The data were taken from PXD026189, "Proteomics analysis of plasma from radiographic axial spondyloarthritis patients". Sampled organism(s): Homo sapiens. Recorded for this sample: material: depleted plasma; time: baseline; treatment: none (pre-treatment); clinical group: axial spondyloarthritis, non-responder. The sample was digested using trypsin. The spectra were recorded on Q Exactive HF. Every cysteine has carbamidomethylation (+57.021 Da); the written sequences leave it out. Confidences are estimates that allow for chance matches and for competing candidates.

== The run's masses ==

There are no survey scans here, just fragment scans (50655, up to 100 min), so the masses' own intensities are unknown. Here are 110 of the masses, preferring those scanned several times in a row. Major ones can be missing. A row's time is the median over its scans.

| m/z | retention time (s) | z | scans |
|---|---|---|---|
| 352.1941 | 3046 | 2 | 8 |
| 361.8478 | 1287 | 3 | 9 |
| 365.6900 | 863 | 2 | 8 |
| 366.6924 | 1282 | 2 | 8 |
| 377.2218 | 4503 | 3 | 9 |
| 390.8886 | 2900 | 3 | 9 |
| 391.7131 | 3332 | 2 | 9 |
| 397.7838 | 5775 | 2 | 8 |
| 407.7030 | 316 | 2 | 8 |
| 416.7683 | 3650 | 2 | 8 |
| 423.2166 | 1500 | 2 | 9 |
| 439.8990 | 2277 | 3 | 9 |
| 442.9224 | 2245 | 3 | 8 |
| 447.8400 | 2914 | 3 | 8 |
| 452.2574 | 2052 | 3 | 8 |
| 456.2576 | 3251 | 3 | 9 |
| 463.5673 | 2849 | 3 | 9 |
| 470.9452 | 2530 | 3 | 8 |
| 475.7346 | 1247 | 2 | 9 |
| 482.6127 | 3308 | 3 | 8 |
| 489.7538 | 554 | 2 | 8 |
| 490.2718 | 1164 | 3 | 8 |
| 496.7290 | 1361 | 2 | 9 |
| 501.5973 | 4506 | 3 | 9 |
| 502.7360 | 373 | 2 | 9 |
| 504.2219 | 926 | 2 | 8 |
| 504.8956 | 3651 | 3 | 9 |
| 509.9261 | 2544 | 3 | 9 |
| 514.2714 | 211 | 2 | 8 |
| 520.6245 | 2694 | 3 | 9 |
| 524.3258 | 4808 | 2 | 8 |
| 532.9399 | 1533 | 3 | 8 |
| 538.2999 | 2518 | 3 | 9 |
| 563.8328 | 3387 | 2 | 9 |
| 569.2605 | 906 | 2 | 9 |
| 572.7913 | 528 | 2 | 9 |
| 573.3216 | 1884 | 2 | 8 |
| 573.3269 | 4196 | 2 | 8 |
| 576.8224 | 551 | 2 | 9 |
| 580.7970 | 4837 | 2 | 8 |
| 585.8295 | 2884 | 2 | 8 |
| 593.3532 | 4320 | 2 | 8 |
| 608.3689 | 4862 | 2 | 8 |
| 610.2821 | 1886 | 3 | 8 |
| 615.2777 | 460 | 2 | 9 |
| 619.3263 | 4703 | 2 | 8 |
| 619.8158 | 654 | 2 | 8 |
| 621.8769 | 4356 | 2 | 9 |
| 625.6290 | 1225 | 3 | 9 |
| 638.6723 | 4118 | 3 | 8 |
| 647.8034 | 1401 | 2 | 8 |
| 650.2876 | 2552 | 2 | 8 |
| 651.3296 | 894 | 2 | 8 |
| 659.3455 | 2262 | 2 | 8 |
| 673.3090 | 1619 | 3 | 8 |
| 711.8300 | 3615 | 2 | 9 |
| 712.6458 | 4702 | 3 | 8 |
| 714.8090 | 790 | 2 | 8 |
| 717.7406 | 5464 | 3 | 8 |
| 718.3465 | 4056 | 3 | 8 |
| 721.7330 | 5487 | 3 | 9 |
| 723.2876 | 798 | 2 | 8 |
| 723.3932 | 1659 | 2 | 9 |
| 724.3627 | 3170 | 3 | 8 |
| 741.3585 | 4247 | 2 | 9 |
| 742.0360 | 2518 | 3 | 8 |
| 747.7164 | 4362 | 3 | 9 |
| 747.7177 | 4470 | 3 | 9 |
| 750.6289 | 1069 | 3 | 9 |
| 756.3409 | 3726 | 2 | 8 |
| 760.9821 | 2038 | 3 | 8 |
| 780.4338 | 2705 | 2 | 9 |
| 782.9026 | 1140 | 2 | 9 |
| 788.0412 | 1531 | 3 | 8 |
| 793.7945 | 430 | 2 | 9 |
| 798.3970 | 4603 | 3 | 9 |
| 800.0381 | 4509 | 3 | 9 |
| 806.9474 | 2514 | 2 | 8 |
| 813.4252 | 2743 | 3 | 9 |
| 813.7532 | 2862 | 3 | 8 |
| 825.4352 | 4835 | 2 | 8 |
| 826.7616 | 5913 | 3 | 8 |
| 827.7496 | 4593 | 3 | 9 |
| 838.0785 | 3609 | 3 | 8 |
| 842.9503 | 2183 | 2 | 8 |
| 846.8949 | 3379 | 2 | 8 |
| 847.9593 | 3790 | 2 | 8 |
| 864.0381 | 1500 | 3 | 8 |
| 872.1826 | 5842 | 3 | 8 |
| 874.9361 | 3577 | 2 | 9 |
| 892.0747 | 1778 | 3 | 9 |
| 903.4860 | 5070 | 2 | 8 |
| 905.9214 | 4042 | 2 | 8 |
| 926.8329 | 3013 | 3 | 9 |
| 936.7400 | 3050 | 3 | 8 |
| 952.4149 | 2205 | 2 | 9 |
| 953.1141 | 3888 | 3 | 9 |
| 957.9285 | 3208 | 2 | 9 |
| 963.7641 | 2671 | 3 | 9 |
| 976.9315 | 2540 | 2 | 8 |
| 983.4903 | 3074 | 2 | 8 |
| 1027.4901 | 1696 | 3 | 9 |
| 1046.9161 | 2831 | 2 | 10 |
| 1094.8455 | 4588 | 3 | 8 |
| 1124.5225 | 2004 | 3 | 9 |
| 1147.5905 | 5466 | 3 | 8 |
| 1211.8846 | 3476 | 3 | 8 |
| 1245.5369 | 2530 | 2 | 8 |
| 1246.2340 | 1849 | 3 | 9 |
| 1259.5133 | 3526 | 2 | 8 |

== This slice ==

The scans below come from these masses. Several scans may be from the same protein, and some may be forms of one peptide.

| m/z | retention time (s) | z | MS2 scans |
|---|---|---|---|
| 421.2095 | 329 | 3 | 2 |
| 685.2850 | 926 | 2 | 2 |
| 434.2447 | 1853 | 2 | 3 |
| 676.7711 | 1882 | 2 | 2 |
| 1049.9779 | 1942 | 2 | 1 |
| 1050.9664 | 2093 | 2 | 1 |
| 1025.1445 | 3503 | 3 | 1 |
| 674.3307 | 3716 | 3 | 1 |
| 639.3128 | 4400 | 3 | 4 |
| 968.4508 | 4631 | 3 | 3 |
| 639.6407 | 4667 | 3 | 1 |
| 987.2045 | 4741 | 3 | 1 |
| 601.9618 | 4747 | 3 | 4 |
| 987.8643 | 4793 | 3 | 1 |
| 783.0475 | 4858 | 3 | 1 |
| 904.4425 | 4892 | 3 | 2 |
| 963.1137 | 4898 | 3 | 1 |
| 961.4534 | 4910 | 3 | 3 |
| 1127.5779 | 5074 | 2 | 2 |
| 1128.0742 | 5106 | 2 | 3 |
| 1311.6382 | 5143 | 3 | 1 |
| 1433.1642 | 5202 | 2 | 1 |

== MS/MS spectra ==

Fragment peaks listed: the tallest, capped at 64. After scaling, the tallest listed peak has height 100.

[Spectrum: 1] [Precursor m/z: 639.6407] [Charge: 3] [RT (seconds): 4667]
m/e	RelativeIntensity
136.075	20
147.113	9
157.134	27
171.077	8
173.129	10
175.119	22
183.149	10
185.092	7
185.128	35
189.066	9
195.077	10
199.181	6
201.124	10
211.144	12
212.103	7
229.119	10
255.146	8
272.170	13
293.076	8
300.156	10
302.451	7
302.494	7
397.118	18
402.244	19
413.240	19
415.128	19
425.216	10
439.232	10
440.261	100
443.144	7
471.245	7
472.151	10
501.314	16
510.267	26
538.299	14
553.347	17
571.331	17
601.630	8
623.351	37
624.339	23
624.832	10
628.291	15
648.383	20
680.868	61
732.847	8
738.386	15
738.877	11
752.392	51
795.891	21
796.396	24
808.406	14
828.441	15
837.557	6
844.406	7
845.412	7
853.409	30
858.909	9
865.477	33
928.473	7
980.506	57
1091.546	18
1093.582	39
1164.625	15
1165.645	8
Likeliest peptide: NPDN(+0.98)DIRPWCFVLNR (prob. 90%)
Source protein: Coagulation factor XII (F12, P00748)
Peak assignments: y1 (175.12); y3 (402.24); y4 (501.31); y5 (648.38); y6 (808.41); y8 (1091.55); y10++ (680.87); y11++ (738.39); y12++ (795.89); y13++ (853.41); y14+++ (601.63); b2 (212.10); y13-H2O++ (844.41); b2-NH3 (195.08); y12++ isotope (796.40)

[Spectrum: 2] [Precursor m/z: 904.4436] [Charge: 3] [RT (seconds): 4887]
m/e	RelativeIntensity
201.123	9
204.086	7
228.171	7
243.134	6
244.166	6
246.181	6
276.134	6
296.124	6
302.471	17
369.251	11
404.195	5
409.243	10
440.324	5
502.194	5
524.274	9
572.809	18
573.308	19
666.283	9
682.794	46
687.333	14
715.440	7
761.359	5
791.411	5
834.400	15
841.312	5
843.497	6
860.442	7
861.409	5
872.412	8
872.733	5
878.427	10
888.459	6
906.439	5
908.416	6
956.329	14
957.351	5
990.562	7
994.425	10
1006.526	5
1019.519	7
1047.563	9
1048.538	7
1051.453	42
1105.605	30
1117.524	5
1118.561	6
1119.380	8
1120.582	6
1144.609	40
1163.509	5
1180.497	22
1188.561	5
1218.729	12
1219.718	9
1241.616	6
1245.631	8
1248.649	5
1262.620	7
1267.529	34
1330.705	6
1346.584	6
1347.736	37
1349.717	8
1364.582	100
Likeliest peptide: VKLVFQQFDLEPSEGCFYDYVK (prob. 99%)
Source protein: Complement C1r subcomponent (C1R, P00736)
Peak assignments: y2 (246.18); y3 (409.24); y4 (524.27); y5 (687.33); y6 (834.40); y7 (994.43); y8 (1051.45); y9 (1180.50); y10 (1267.53); y11 (1364.58); y11++ (682.79); b2 (228.17); b4 (440.32); b6 (715.44); b7 (843.50); b9 (1105.61); b11 (1347.74); y11-H2O (1346.58); b11-NH3 (1330.71); int LE (243.13); int FQ (276.13); int FQQ (404.20)

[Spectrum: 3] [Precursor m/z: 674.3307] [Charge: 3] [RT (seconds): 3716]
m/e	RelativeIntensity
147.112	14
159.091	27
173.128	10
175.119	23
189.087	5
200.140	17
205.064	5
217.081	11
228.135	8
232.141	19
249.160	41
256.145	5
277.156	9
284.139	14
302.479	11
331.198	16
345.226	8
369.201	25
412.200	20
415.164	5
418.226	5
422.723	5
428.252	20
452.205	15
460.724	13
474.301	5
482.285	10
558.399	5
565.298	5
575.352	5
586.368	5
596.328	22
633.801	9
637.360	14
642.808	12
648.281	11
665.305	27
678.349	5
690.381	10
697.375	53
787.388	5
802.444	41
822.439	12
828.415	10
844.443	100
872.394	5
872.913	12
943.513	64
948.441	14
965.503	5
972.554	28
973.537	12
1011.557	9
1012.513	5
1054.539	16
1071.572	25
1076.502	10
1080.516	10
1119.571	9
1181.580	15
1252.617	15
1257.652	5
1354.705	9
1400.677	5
Likeliest peptide: AKM(+15.99)GN(+0.98)FPWQVFTNIHGR at M+1 (prob. 60%); alternatively AKM(+15.99)GNFPWQ(+0.98)VFTNIHGR at M+1 (prob. 30%)
Source protein: Complement C1r subcomponent (C1R, P00736)
Peak assignments, assuming the first: y1 (175.12); y2 (232.14); y3 (369.20); y4 (482.29); y5 (596.33); y6 (697.38); y7 (844.44); y7++ (422.72); y8 (943.51); y9 (1071.57); y10 (1257.65); y11 (1354.71); b2 (200.14); y9-NH3 (1054.54); y14-H2O++ (828.42); b6-H2O (648.28); int M(+15.99)G (205.06); int QV (228.14); int PW-CO (256.15); int PW (284.14); int PWQ (412.20); imm(W) (159.09)

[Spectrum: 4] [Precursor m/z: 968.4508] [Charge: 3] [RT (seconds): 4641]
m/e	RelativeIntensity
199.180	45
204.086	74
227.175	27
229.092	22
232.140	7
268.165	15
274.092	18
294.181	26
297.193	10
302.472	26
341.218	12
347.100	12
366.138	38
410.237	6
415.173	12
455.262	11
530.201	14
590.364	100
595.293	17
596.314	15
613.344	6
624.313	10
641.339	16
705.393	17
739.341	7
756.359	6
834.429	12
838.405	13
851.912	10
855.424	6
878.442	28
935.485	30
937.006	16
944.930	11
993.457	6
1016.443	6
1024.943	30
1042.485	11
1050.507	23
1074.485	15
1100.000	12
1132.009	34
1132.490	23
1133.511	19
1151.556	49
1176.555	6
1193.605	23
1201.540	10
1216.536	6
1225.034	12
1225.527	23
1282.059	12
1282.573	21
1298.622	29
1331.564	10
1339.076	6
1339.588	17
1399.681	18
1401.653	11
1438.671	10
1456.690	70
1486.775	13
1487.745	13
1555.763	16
Likeliest peptide: LLNNWDVCADM(+15.99)VGTFTDTEDPAKFK (prob. 90%)
Source protein: Retinol-binding protein 4 (RBP4, P02753)
Peak assignments: y2 (294.18); y5 (590.36); y6 (705.39); y7 (834.43); y8 (935.49); y9 (1050.51); y10 (1151.56); y11 (1298.62); y12 (1399.68); y13 (1456.69); y14 (1555.76); y15++ (851.91); y17++ (944.93); y18++ (1024.94); y19++ (1074.49); y20++ (1132.01); y21++ (1225.03); y22++ (1282.06); y23++ (1339.08); b2 (227.18); b3 (341.22); b4 (455.26); b5 (641.34); b6 (756.36); b7 (855.42); b10 (1201.54); y13-H2O (1438.67); y18-NH3++ (1016.44); y19-CH4SO++ (1042.49); y20-CH4SO++ (1100.00); y21-NH3++ (1216.54); b5-NH3 (624.31); b6-NH3 (739.34); b7-NH3 (838.41); a2 (199.18); a5 (613.34); int NN (229.09); int PAK (297.19); int CAD (347.10); int NNW (415.17); int NNWD (530.20); y21++ isotope (1225.53); y23++ isotope (1339.59)

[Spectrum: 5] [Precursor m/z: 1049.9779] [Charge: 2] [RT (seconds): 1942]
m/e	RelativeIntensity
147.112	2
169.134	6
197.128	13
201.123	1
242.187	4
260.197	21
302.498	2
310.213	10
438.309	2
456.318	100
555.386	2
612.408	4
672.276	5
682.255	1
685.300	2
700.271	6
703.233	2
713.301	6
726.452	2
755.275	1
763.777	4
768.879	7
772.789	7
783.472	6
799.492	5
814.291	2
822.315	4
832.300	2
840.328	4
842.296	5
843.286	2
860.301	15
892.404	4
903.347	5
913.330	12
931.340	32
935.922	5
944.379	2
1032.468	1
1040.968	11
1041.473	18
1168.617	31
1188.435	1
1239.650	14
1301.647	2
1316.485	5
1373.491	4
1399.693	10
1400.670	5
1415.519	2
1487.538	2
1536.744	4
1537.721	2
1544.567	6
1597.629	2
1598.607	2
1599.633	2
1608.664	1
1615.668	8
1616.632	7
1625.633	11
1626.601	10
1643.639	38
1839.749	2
Likeliest peptide: EVSSCHCAPCQGNGVPVLK (prob. 99%)
Source protein: Complement component C8 beta chain (C8B, P07358)
Peak assignments: y1 (147.11); y2 (260.20); y4 (456.32); y5 (555.39); y6 (612.41); y7 (726.45); y8 (783.47); y11 (1168.62); y12 (1239.65); y13 (1399.69); y14 (1536.74); y14++ (768.88); y16++ (892.40); y17++ (935.92); b6 (700.27); b7 (860.30); b8 (931.34); b10 (1188.44); b11 (1316.49); b12 (1373.49); b13 (1487.54); b14 (1544.57); b14++ (772.79); b15 (1643.64); b15++ (822.32); b17 (1839.75); y2-H2O (242.19); y4-H2O (438.31); b6-H2O (682.26); b7-H2O (842.30); b8-H2O (913.33); b14-H2O++ (763.78); b15-H2O (1625.63); b15-NH3 (1626.60); a2 (201.12); a6 (672.28); a8 (903.35); p-H2O++ (1040.97); p-NH3++ (1041.47); int VP-CO (169.13); int VP (197.13); int PVL (310.21)

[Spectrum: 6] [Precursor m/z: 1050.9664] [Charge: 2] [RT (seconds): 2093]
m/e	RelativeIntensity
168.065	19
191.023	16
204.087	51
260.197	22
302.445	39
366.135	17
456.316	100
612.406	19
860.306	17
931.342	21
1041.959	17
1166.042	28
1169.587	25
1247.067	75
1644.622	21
Likeliest peptide: EVSSCHCAPCQGN(+0.98)GVPVLK at M+1 (prob. 90%)
Source protein: Complement component C8 beta chain (C8B, P07358)
Peak assignments: y2 (260.20); y4 (456.32); y6 (612.41); y11 (1169.59); b7 (860.31); b8 (931.34); b15 (1644.62); p-NH3++ (1041.96)

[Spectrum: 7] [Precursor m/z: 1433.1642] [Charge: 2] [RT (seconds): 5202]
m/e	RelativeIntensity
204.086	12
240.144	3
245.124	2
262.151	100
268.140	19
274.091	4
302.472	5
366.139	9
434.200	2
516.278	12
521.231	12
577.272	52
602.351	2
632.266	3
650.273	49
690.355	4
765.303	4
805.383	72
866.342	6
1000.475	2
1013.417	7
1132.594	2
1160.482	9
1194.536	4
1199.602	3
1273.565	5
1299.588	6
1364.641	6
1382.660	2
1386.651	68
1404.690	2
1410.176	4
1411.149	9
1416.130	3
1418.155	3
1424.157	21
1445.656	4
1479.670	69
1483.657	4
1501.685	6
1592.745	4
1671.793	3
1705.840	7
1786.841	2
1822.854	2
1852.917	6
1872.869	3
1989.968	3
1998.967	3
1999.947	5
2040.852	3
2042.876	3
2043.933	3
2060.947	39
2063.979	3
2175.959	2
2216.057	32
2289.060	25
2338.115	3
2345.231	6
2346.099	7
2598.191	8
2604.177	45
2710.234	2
Likeliest peptide: (-17.03)-QRPPDLDTSSNAVDLLFFTDESGDSR (prob. 99%)
Source protein: Complement C1r subcomponent (C1R, P00736)
Peak assignments: y2 (262.15); y4 (434.20); y5 (521.23); y6 (650.27); y7 (765.30); y8 (866.34); y9 (1013.42); y10 (1160.48); y11 (1273.57); y12 (1386.65); y13 (1501.69); y15 (1671.79); y17 (1872.87); y19 (2060.95); y20 (2175.96); y21 (2289.06); y24 (2598.19); y24++ (1299.59); b2 (268.14); b5 (577.27); b6 (690.36); b7 (805.38); b11 (1194.54); b13 (1364.64); b14 (1479.67); b15 (1592.75); b16 (1705.84); b17 (1852.92); b18 (1999.95); b18++ (1000.48); b20 (2216.06); b24 (2604.18); y2-NH3 (245.12); y6-H2O (632.27); y13-H2O (1483.66); y19-NH3 (2043.93); a2 (240.14); p-H2O++ (1424.16)

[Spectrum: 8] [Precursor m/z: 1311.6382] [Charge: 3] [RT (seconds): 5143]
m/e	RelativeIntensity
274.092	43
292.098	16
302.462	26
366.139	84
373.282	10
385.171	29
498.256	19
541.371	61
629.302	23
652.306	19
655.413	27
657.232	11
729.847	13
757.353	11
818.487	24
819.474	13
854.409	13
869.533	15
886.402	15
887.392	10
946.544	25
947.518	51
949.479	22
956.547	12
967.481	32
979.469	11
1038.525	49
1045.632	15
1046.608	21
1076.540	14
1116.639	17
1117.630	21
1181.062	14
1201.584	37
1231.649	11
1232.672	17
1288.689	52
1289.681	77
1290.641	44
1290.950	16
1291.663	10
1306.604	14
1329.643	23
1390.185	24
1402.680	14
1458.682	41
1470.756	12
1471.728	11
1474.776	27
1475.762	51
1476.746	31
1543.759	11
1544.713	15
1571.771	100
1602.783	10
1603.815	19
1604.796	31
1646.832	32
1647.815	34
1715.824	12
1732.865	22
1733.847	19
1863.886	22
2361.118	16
Likeliest peptide: GGASEHITTLAYQELPTADLMQEWGDAVQ(+0.98)YNPAIIK at M+1 (prob. 90%)
Source protein: Complement component C8 beta chain (C8B, P07358)
Peak assignments: y3 (373.28); y5 (541.37); y6 (655.41); y7 (818.49); y8 (947.52); y9 (1046.61); y10 (1117.63); y11 (1232.67); y12 (1289.68); y13 (1475.76); y14 (1604.80); y15 (1732.87); y16 (1863.89); y21 (2361.12); y21++ (1181.06); b7 (652.31); b9 (854.41); b10 (967.48); b11 (1038.53); b12 (1201.58); b13 (1329.64); b14 (1458.68); b14++ (729.85); b15 (1571.77); y15-NH3 (1715.82); b10-H2O (949.48); int PTAD (385.17); int PTADL (498.26)

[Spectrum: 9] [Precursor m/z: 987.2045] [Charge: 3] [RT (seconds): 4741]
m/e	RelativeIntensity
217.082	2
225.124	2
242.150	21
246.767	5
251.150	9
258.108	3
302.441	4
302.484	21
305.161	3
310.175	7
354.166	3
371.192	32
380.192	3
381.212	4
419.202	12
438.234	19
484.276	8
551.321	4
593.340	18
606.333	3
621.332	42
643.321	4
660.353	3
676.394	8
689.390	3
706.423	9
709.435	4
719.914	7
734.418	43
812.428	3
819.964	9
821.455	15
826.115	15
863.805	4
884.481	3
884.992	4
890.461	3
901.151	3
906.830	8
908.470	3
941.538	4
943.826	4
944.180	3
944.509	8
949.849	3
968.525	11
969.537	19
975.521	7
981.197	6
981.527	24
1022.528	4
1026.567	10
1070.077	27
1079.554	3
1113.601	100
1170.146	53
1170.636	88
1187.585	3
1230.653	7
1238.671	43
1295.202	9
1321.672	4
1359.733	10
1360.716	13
Likeliest peptide: LQELHLSSNGLESLSPEFLRPVPQLR (prob. 99%)
Source protein: Leucine-rich alpha-2-glycoprotein (LRG1, P02750)
Peak assignments: y6 (709.44); y11++ (676.39); y12++ (719.91); y14++ (819.96); y15++ (884.48); y17++ (969.54); y18++ (1026.57); y19++ (1070.08); y20++ (1113.60); y21++ (1170.15); y22++ (1238.67); y23++ (1295.20); y23+++ (863.81); y24++ (1359.73); b2 (242.15); b3 (371.19); b4 (484.28); b5 (621.33); b6 (734.42); b7 (821.46); b8 (908.47); b9 (1022.53); b10 (1079.55); b12 (1321.67); b2-NH3 (225.12); b3-NH3 (354.17); b8-H2O (890.46); a5 (593.34); a6 (706.42); p-H2O+++ (981.20); p-NH3+++ (981.53); int ES (217.08); int LH (251.15); int QE (258.11); int ELH (380.19)

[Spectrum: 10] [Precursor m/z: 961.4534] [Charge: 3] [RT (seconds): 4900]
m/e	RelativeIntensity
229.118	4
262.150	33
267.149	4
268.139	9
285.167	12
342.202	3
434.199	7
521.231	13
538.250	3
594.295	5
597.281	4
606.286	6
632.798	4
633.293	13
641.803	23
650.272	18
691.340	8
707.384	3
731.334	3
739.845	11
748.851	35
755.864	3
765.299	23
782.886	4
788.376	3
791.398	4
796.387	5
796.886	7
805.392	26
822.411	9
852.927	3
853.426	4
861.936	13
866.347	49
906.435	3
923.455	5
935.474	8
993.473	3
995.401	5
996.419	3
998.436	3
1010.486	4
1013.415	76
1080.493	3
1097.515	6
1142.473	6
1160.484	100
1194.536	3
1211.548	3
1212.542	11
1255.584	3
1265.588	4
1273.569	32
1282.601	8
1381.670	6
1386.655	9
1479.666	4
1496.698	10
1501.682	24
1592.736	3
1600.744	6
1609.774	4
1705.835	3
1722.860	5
Relative to scan 7, the neutral mass is about 17.02 Da heavier. Recurring here: that scan's y6, y7, y8, y9, y10, y11, y12 and y13. Shifted by that mass: that scan's b2 to 285.17, b5 to 594.30, b6 to 707.38, b7 to 822.41, b13 to 1381.67.
Likeliest peptide: QRPPDLDTSSNAVDLLFFTDESGDSR (prob. 99%)
Source protein: Complement C1r subcomponent (C1R, P00736)
Peak assignments: y2 (262.15); y4 (434.20); y5 (521.23); y6 (650.27); y7 (765.30); y8 (866.35); y9 (1013.42); y10 (1160.48); y11 (1273.57); y12 (1386.66); y13 (1501.68); y14 (1600.74); b2 (285.17); b5 (594.30); b6 (707.38); b7 (822.41); b8 (923.46); b9 (1010.49); b10 (1097.52); b11++ (606.29); b12 (1282.60); b12++ (641.80); b13 (1381.67); b13++ (691.34); b14 (1496.70); b14++ (748.85); b15 (1609.77); b15++ (805.39); b16 (1722.86); b16++ (861.94); b17++ (935.47); y9-H2O (995.40); y10-H2O (1142.47); b2-NH3 (268.14); b8-NH3 (906.44); b10-NH3 (1080.49); b11-NH3 (1194.54); b11-H2O++ (597.28); b12-H2O++ (632.80); b12-NH3++ (633.29); b14-NH3 (1479.67); b14-H2O++ (739.85); b15-H2O++ (796.39); b15-NH3++ (796.89); b16-NH3 (1705.84); b16-H2O++ (852.93); b16-NH3++ (853.43); int DL (229.12); int DLL (342.20); int PPDLD (538.25)

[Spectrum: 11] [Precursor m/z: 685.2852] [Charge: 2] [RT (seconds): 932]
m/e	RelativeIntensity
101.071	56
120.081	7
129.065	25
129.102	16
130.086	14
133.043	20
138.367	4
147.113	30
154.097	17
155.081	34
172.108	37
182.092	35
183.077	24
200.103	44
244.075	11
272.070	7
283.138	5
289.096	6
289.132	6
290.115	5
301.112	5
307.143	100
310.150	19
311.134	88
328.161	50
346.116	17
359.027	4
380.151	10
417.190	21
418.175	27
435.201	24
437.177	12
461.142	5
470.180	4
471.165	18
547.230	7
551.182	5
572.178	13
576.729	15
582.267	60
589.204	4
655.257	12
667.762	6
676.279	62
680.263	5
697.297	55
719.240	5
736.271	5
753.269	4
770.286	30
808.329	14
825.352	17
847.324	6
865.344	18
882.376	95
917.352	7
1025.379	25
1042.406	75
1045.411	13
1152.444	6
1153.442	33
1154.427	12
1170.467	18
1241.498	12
Likeliest peptide: QAQCGQDFQCK (prob. 99%)
Source protein: Complement component C8 alpha chain (C8A, P07357)
Peak assignments: y1 (147.11); y2 (307.14); y3 (435.20); y4 (582.27); y5 (697.30); y6 (825.35); y7 (882.38); y8 (1042.41); y9 (1170.47); y10 (1241.50); b2 (200.10); b3 (328.16); y1-H2O (129.10); y1-NH3 (130.09); y2-H2O (289.13); y2-NH3 (290.12); y3-H2O (417.19); y3-NH3 (418.18); y5-NH3 (680.26); y6-NH3 (808.33); y7-NH3 (865.34); y8-NH3 (1025.38); y9-H2O (1152.44); y9-NH3 (1153.44); y9-H2O++ (576.73); b2-H2O (182.09); b2-NH3 (183.08); b3-H2O (310.15); b3-NH3 (311.13); b4-H2O (470.18); b4-NH3 (471.17); b6-H2O (655.26); b7-H2O (770.29); b8-H2O (917.35); b9-H2O (1045.41); a1 (101.07); a2 (172.11); p-H2O++ (676.28); int QC (289.10); int GQD (301.11); int QCG (346.12); int CGQD (461.14); imm(F) (120.08); imm(C(cam)) (133.04)

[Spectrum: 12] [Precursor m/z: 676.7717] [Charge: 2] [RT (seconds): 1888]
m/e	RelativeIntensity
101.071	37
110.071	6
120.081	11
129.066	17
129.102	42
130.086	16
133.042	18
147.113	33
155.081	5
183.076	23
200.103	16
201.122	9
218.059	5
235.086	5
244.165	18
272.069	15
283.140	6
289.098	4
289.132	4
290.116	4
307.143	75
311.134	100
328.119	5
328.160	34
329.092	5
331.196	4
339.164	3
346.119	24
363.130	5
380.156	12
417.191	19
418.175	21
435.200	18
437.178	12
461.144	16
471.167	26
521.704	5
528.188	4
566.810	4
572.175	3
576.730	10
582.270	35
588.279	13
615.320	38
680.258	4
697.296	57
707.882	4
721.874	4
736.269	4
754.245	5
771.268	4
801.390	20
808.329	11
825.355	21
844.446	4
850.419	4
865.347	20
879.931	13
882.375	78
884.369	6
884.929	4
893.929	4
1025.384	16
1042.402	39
Compared with scan 11, this peptide measures about 17.03 Da lighter. Recurring here: scan 11's y1, y2, y3, y4, y5, y6, y7 and y8. Moved by the same mass: that scan's b2 to 183.08, b3 to 311.13.
Likeliest peptide: (-17.03)-QAQCGQDFQCK (prob. 99%)
Source protein: Complement component C8 alpha chain (C8A, P07357)
Peak assignments: y1 (147.11); y2 (307.14); y3 (435.20); y4 (582.27); y5 (697.30); y6 (825.36); y7 (882.38); y8 (1042.40); y8++ (521.70); b2 (183.08); b3 (311.13); b4 (471.17); b5 (528.19); b7 (771.27); y1-H2O (129.10); y1-NH3 (130.09); y2-H2O (289.13); y2-NH3 (290.12); y3-H2O (417.19); y3-NH3 (418.18); y6-NH3 (808.33); y7-NH3 (865.35); y8-NH3 (1025.38); y9-H2O++ (576.73); b7-NH3 (754.25); a2 (155.08); a3 (283.14); int AQ (200.10); int CG (218.06); int QC (289.10); int QCG (346.12); int CGQD (461.14); imm(Q) (101.07); imm(F) (120.08); imm(C(cam)) (133.04)

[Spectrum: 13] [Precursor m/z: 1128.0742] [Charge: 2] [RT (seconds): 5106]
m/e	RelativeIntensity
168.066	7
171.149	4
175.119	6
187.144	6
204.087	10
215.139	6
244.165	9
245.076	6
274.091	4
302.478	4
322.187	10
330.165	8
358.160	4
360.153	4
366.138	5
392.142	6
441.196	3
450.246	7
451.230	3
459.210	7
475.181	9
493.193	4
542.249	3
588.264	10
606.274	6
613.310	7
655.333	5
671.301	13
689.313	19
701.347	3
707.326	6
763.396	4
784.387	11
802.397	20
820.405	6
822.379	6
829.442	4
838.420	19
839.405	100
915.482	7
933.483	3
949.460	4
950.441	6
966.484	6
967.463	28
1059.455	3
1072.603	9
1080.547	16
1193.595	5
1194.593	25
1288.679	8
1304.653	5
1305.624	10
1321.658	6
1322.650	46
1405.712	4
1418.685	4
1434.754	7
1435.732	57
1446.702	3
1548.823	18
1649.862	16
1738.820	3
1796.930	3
Likeliest peptide: TLDEFTIIQNLQPQ(+0.98)YQFR (prob. 95%)
Source protein: Complement C1r subcomponent (C1R, P00736)
Peak assignments: y1 (175.12); y2 (322.19); y3 (450.25); y4 (613.31); y6 (839.41); y7 (967.46); y8 (1080.55); y9 (1194.59); y10 (1322.65); y11 (1435.73); y12 (1548.82); y13 (1649.86); y14 (1796.93); b2 (215.14); b3 (330.17); b4 (459.21); b5 (606.27); b6 (707.33); b7 (820.41); b11 (1288.68); y6-NH3 (822.38); y7-NH3 (950.44); y10-NH3 (1305.62); b4-H2O (441.20); b5-H2O (588.26); b6-H2O (689.31); b7-H2O (802.40); b8-H2O (915.48); a2 (187.14); int DE (245.08); int LDE (358.16); int DEF (392.14); int DEFT (493.19)

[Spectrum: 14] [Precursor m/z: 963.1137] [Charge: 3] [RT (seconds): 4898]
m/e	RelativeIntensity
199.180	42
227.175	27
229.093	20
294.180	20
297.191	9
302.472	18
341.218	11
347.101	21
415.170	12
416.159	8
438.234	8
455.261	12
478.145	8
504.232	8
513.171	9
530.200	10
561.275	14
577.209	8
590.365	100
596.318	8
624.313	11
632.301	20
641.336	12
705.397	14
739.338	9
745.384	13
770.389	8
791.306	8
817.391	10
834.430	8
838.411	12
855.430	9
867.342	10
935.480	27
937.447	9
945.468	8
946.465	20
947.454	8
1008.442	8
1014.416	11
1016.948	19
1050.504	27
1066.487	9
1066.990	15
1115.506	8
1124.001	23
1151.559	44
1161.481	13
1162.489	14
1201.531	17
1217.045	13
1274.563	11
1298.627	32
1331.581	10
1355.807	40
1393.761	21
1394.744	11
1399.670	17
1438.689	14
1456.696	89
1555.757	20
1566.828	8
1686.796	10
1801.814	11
Relative to scan 4, the neutral mass is about 16.01 Da lighter. The peaks in common include scan 4's y7, y8, y9, y10, y11, y12, y13 and y14. Moved by the same mass, divided by the ion's charge: that scan's y18++ to 1016.95, y19++ to 1066.49, y20++ to 1124.00, y21++ to 1217.05.
Likeliest peptide: LLNNWDVCADMVGTFTDTEDPAKFK (prob. 99%)
Source protein: Retinol-binding protein 4 (RBP4, P02753)
Peak assignments: y2 (294.18); y5 (590.37); y6 (705.40); y7 (834.43); y8 (935.48); y9 (1050.50); y10 (1151.56); y11 (1298.63); y12 (1399.67); y13 (1456.70); y14 (1555.76); y15 (1686.80); y16 (1801.81); y18++ (1016.95); y19++ (1066.49); y20++ (1124.00); y21++ (1217.05); b2 (227.18); b3 (341.22); b4 (455.26); b5 (641.34); b7 (855.43); b10 (1201.53); y13-H2O (1438.69); y18-NH3++ (1008.44); b4-NH3 (438.23); b5-NH3 (624.31); b6-NH3 (739.34); b7-NH3 (838.41); a2 (199.18); int NN (229.09); int PAK (297.19); int CAD (347.10); int NNW (415.17); int NWD (416.16); int CADM (478.15); int NNWD (530.20); y19++ isotope (1066.99)

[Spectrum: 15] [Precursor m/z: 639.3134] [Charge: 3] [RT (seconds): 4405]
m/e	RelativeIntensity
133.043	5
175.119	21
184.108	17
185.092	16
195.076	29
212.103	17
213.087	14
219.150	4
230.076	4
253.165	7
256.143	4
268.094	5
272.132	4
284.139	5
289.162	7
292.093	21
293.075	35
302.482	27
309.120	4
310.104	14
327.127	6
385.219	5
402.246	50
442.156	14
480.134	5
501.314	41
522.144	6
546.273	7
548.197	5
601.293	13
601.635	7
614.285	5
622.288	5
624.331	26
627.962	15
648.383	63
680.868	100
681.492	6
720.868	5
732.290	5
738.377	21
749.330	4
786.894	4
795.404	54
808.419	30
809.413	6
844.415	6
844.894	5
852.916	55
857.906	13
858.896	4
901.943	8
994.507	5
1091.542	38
Compared with scan 1, the neutral mass is about 0.98 Da lighter. Recurring here: that scan's y1, y3, y4, y5, y6, y8, y10++ and y11++. Shifted by that mass, divided by the ion's charge: scan 1's y12++ to 795.40, y13++ to 852.92.
Likeliest peptide: NPDNDIRPWCFVLNR (prob. 99%)
Source protein: Coagulation factor XII (F12, P00748)
Peak assignments: y1 (175.12); y2 (289.16); y3 (402.25); y4 (501.31); y5 (648.38); y6 (808.42); y8 (1091.54); y8++ (546.27); y9++ (624.33); y10++ (680.87); y11++ (738.38); y12++ (795.40); y13++ (852.92); b2 (212.10); b3 (327.13); y2-NH3 (272.13); y3-NH3 (385.22); y12-NH3++ (786.89); y13-NH3++ (844.42); b2-NH3 (195.08); b3-H2O (309.12); b3-NH3 (310.10); b12-NH3++ (749.33); a2 (184.11); int PD-CO (185.09); int PD (213.09); int DN (230.08); int PW-CO (256.14); int PW (284.14); int PDND (442.16); imm(C(cam)) (133.04)

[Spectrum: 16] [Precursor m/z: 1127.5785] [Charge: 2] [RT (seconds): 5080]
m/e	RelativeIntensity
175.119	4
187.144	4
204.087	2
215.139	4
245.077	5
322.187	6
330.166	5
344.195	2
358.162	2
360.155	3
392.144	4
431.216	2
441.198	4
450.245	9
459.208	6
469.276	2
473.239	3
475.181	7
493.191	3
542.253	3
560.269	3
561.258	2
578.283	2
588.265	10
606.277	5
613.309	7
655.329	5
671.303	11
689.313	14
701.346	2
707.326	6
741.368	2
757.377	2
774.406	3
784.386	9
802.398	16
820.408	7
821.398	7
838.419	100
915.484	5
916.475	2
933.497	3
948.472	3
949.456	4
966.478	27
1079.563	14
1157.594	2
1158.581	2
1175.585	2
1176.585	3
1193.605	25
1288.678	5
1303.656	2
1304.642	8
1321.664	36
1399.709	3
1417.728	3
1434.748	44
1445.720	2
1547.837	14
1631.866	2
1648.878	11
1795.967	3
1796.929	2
Compared with scan 13, the neutral mass is about 0.99 Da lighter. Shared peaks include scan 13's b5, b6, b7, b11, y1, y2, y3 and y4. Shifted by that mass: scan 13's y6 to 838.42, y7 to 966.48, y8 to 1079.56, y9 to 1193.61, y10 to 1321.66.
Likeliest peptide: TLDEFTIIQNLQPQYQFR (prob. 99%)
Source protein: Complement C1r subcomponent (C1R, P00736)
Peak assignments: y1 (175.12); y2 (322.19); y3 (450.25); y4 (613.31); y5 (741.37); y6 (838.42); y7 (966.48); y8 (1079.56); y9 (1193.61); y10 (1321.66); y11 (1434.75); y12 (1547.84); y13 (1648.88); b2 (215.14); b3 (330.17); b4 (459.21); b5 (606.28); b6 (707.33); b7 (820.41); b8 (933.50); b10 (1175.59); b11 (1288.68); y6-NH3 (821.40); y7-NH3 (949.46); y9-NH3 (1176.59); y10-NH3 (1304.64); y11-NH3 (1417.73); y13-NH3 (1631.87); b4-H2O (441.20); b5-H2O (588.27); b6-H2O (689.31); b7-H2O (802.40); b8-H2O (915.48); b12-NH3 (1399.71); a2 (187.14); a4 (431.22); a5 (578.28); int DE (245.08); int LDE (358.16); int DEF (392.14); int IIQN (469.28); int DEFT (493.19)

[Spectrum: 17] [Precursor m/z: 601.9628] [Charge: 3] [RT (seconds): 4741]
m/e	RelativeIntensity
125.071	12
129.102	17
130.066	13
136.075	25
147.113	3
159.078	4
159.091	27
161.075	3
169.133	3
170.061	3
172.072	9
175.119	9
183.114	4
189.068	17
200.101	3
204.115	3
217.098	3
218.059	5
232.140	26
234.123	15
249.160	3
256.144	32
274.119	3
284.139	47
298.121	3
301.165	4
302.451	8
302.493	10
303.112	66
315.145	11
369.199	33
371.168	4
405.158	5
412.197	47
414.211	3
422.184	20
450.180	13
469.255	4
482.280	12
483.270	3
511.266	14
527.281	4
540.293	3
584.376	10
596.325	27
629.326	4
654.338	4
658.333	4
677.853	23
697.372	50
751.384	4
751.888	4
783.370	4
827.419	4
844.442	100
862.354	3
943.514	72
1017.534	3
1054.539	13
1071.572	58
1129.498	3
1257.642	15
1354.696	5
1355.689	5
Likeliest peptide: MGNFPWQVFTNIHGR (prob. 99%)
Source protein: Complement C1r subcomponent (C1R, P00736)
Peak assignments: y1 (175.12); y2 (232.14); y3 (369.20); y4 (482.28); y5 (596.33); y6 (697.37); y7 (844.44); y8 (943.51); y9 (1071.57); y10 (1257.64); y10++ (629.33); y11 (1354.70); y11++ (677.85); y12++ (751.38); b2 (189.07); b3 (303.11); b4 (450.18); y7-NH3 (827.42); y7-NH3++ (414.21); y9-NH3 (1054.54); y9-H2O++ (527.28); a2 (161.08); a4 (422.18); int GN (172.07); int PW-CO (256.14); int PW (284.14); int WQ (315.15); int PWQ (412.20); int PWQV (511.27); int PWQVF (658.33); imm(W) (159.09); y12++ isotope (751.89); y11 isotope (1355.69)

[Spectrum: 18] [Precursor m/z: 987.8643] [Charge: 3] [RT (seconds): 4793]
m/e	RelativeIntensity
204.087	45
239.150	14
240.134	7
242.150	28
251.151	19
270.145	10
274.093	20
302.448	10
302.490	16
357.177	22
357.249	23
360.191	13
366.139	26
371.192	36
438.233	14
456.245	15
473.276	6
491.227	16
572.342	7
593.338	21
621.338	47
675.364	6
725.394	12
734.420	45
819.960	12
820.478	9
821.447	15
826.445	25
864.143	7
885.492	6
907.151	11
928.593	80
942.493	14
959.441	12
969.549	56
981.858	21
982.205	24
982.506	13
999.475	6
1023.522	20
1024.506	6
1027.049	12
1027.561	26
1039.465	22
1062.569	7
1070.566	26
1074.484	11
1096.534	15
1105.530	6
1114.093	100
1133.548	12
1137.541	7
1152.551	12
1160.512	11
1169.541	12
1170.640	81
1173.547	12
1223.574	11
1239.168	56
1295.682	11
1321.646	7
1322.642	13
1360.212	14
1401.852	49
Likeliest peptide: LQELHLSSN(+0.98)GLESLSPEFLRPVPQLR at M+1 (prob. 90%)
Source protein: Leucine-rich alpha-2-glycoprotein (LRG1, P02750)
Peak assignments: y14++ (819.96); y17++ (969.55); y18++ (1027.05); y19++ (1070.57); y20++ (1114.09); y21++ (1170.64); y22++ (1239.17); y23++ (1295.68); y23+++ (864.14); y24++ (1360.21); y24+++ (907.15); b2 (242.15); b3 (371.19); b5 (621.34); b6 (734.42); b7 (821.45); b9 (1023.52); b12 (1322.64); a5 (593.34); p-NH3+++ (981.86); int LH (251.15)

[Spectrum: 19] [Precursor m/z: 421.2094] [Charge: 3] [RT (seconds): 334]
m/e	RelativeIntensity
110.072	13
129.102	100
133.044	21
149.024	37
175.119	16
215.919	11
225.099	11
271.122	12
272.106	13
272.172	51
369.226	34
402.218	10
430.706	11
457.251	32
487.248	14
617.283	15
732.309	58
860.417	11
Likeliest peptide: CKIKDCGQPR (prob. 98%)
Source protein: Complement C1r subcomponent (C1R, P00736)
Peak assignments: y1 (175.12); y2 (272.17); y4 (457.25); y5 (617.28); y6 (732.31); y7++ (430.71); y8++ (487.25); b3 (402.22); b2-H2O (271.12); b2-NH3 (272.11); a1 (133.04)

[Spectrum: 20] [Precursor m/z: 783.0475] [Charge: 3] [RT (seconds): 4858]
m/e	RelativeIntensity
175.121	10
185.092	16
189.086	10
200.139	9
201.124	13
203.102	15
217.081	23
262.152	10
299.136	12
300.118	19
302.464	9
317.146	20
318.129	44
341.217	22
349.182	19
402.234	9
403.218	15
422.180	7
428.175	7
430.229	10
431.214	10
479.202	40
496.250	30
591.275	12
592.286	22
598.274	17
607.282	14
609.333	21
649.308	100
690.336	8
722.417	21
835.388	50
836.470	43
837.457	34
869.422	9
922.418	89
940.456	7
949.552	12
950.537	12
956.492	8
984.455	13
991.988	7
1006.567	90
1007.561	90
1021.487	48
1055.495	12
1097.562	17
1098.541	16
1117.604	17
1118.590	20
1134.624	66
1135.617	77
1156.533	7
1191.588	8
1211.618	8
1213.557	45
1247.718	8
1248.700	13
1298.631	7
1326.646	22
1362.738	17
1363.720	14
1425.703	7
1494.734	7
Likeliest peptide: DPNTDRWVATGIVSWGIGCSR (prob. 99%)
Source protein: Complement C1r subcomponent (C1R, P00736)
Peak assignments: y1 (175.12); y2 (262.15); y3 (422.18); y4 (479.20); y5 (592.29); y6 (649.31); y7 (835.39); y8 (922.42); y9 (1021.49); y11 (1191.59); b4 (428.18); b8 (984.46); b9 (1055.50); b10 (1156.53); b11 (1213.56); b11++ (607.28); b12 (1326.65); b13 (1425.70); b11-H2O++ (598.27); b14-H2O (1494.73); b16-H2O++ (869.42); a2 (185.09); a3 (299.14)

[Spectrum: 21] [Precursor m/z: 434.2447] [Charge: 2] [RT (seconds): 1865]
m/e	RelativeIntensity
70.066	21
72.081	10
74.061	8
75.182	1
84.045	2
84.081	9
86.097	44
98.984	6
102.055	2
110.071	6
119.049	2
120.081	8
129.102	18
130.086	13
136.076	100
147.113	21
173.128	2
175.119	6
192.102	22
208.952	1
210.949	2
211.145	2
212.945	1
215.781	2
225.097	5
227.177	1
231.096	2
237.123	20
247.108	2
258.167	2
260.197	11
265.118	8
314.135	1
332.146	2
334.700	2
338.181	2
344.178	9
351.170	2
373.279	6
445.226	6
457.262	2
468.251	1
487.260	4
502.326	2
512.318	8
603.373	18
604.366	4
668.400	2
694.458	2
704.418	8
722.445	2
Likeliest peptide: YTTEIIK (prob. 99%)
Source protein: Complement C1r subcomponent (C1R, P00736)
Peak assignments: y1 (147.11); y2 (260.20); y3 (373.28); y4 (502.33); y5 (603.37); y6 (704.42); b2 (265.12); y1-H2O (129.10); y1-NH3 (130.09); b2-H2O (247.11); a2 (237.12); int II (227.18); int TE (231.10); int TTE-H2O (314.14); int TTE (332.15); int TTEI (445.23); int TEII (457.26); imm(T) (74.06); imm(E-H2O) (84.05); imm(K-NH3) (84.08); imm(L/I) (86.10); imm(E) (102.06); imm(Y) (136.08)

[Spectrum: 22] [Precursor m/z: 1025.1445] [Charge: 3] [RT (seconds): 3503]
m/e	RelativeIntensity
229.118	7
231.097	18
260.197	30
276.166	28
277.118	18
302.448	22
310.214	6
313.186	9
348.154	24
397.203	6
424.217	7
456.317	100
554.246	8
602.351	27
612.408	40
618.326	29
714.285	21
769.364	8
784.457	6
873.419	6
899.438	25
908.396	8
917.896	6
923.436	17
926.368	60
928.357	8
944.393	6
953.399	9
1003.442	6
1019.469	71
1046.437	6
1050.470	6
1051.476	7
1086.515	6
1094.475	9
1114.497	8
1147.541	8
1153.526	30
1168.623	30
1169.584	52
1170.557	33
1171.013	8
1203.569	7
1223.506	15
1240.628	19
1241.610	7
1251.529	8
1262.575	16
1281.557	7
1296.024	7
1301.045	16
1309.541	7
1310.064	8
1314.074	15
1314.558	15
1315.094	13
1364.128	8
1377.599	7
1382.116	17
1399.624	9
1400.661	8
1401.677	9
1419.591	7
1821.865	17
Compared with scan 5, the neutral mass is about 974.47 Da heavier. The peaks in common include scan 5's y2, y4 and y6. Moved by the same mass, divided by the ion's charge: that scan's b15++ to 1309.54 (b23++ here).
Likeliest peptide: QALEEFQKEVSSCHCAPCQGN(+0.98)GVPVLK (prob. 90%)
Source protein: Complement component C8 beta chain (C8B, P07358)
Peak assignments: y2 (260.20); y4 (456.32); y6 (612.41); y8 (784.46); y11 (1169.58); y12 (1240.63); y13 (1400.66); y14++ (769.36); y19++ (1050.47); y20++ (1114.50); b3 (313.19); b23++ (1309.54); b4-H2O (424.22); b5-NH3 (554.25); b9-NH3 (1086.52); b15-H2O++ (908.40); b16-NH3++ (944.39); b22-NH3++ (1251.53); b23-NH3++ (1301.05); p-NH3+++ (1019.47); int PVL (310.21)

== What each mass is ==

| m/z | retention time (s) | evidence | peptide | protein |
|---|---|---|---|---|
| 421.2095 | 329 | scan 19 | CKIKDCGQPR | C1R |
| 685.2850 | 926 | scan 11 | QAQCGQDFQCK | C8A |
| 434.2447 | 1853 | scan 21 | YTTEIIK | C1R |
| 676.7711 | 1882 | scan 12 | (-17.03)-QAQCGQDFQCK | C8A |
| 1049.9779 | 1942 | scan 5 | EVSSCHCAPCQGNGVPVLK | C8B |
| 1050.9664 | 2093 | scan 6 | EVSSCHCAPCQGN(+0.98)GVPVLK at M+1 | C8B |
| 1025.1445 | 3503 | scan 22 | QALEEFQKEVSSCHCAPCQGN(+0.98)GVPVLK | C8B |
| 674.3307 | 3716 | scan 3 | AKM(+15.99)GN(+0.98)FPWQVFTNIHGR at M+1 (uncertain) | C1R |
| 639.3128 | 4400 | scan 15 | NPDNDIRPWCFVLNR | F12 |
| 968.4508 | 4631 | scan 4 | LLNNWDVCADM(+15.99)VGTFTDTEDPAKFK | RBP4 |
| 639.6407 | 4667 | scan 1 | NPDN(+0.98)DIRPWCFVLNR | F12 |
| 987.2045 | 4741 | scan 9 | LQELHLSSNGLESLSPEFLRPVPQLR | LRG1 |
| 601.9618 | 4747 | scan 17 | MGNFPWQVFTNIHGR | C1R |
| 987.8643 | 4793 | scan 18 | LQELHLSSN(+0.98)GLESLSPEFLRPVPQLR at M+1 | LRG1 |
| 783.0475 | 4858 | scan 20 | DPNTDRWVATGIVSWGIGCSR | C1R |
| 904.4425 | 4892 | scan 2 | VKLVFQQFDLEPSEGCFYDYVK | C1R |
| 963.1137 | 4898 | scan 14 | LLNNWDVCADMVGTFTDTEDPAKFK | RBP4 |
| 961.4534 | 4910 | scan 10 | QRPPDLDTSSNAVDLLFFTDESGDSR | C1R |
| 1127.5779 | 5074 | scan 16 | TLDEFTIIQNLQPQYQFR | C1R |
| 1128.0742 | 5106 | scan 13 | TLDEFTIIQNLQPQ(+0.98)YQFR | C1R |
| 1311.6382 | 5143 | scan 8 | GGASEHITTLAYQELPTADLMQEWGDAVQ(+0.98)YNPAIIK at M+1 | C8B |
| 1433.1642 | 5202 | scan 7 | (-17.03)-QRPPDLDTSSNAVDLLFFTDESGDSR | C1R |

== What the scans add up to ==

- Scans 2, 3, 7, 10, 13, 16, 17, 19, 20 and 21: 8 peptides of Complement C1r subcomponent (C1R, P00736). These scans cover residues 56-77, 271-296, 302-308, 314-331, 371-380, 470-486 and 662-682 of its 705 residues.
- Scans 5, 6, 8 and 22: 3 peptides of Complement component C8 beta chain (C8B, P07358). These scans cover residues 429-464 and 491-517 of its 591 residues.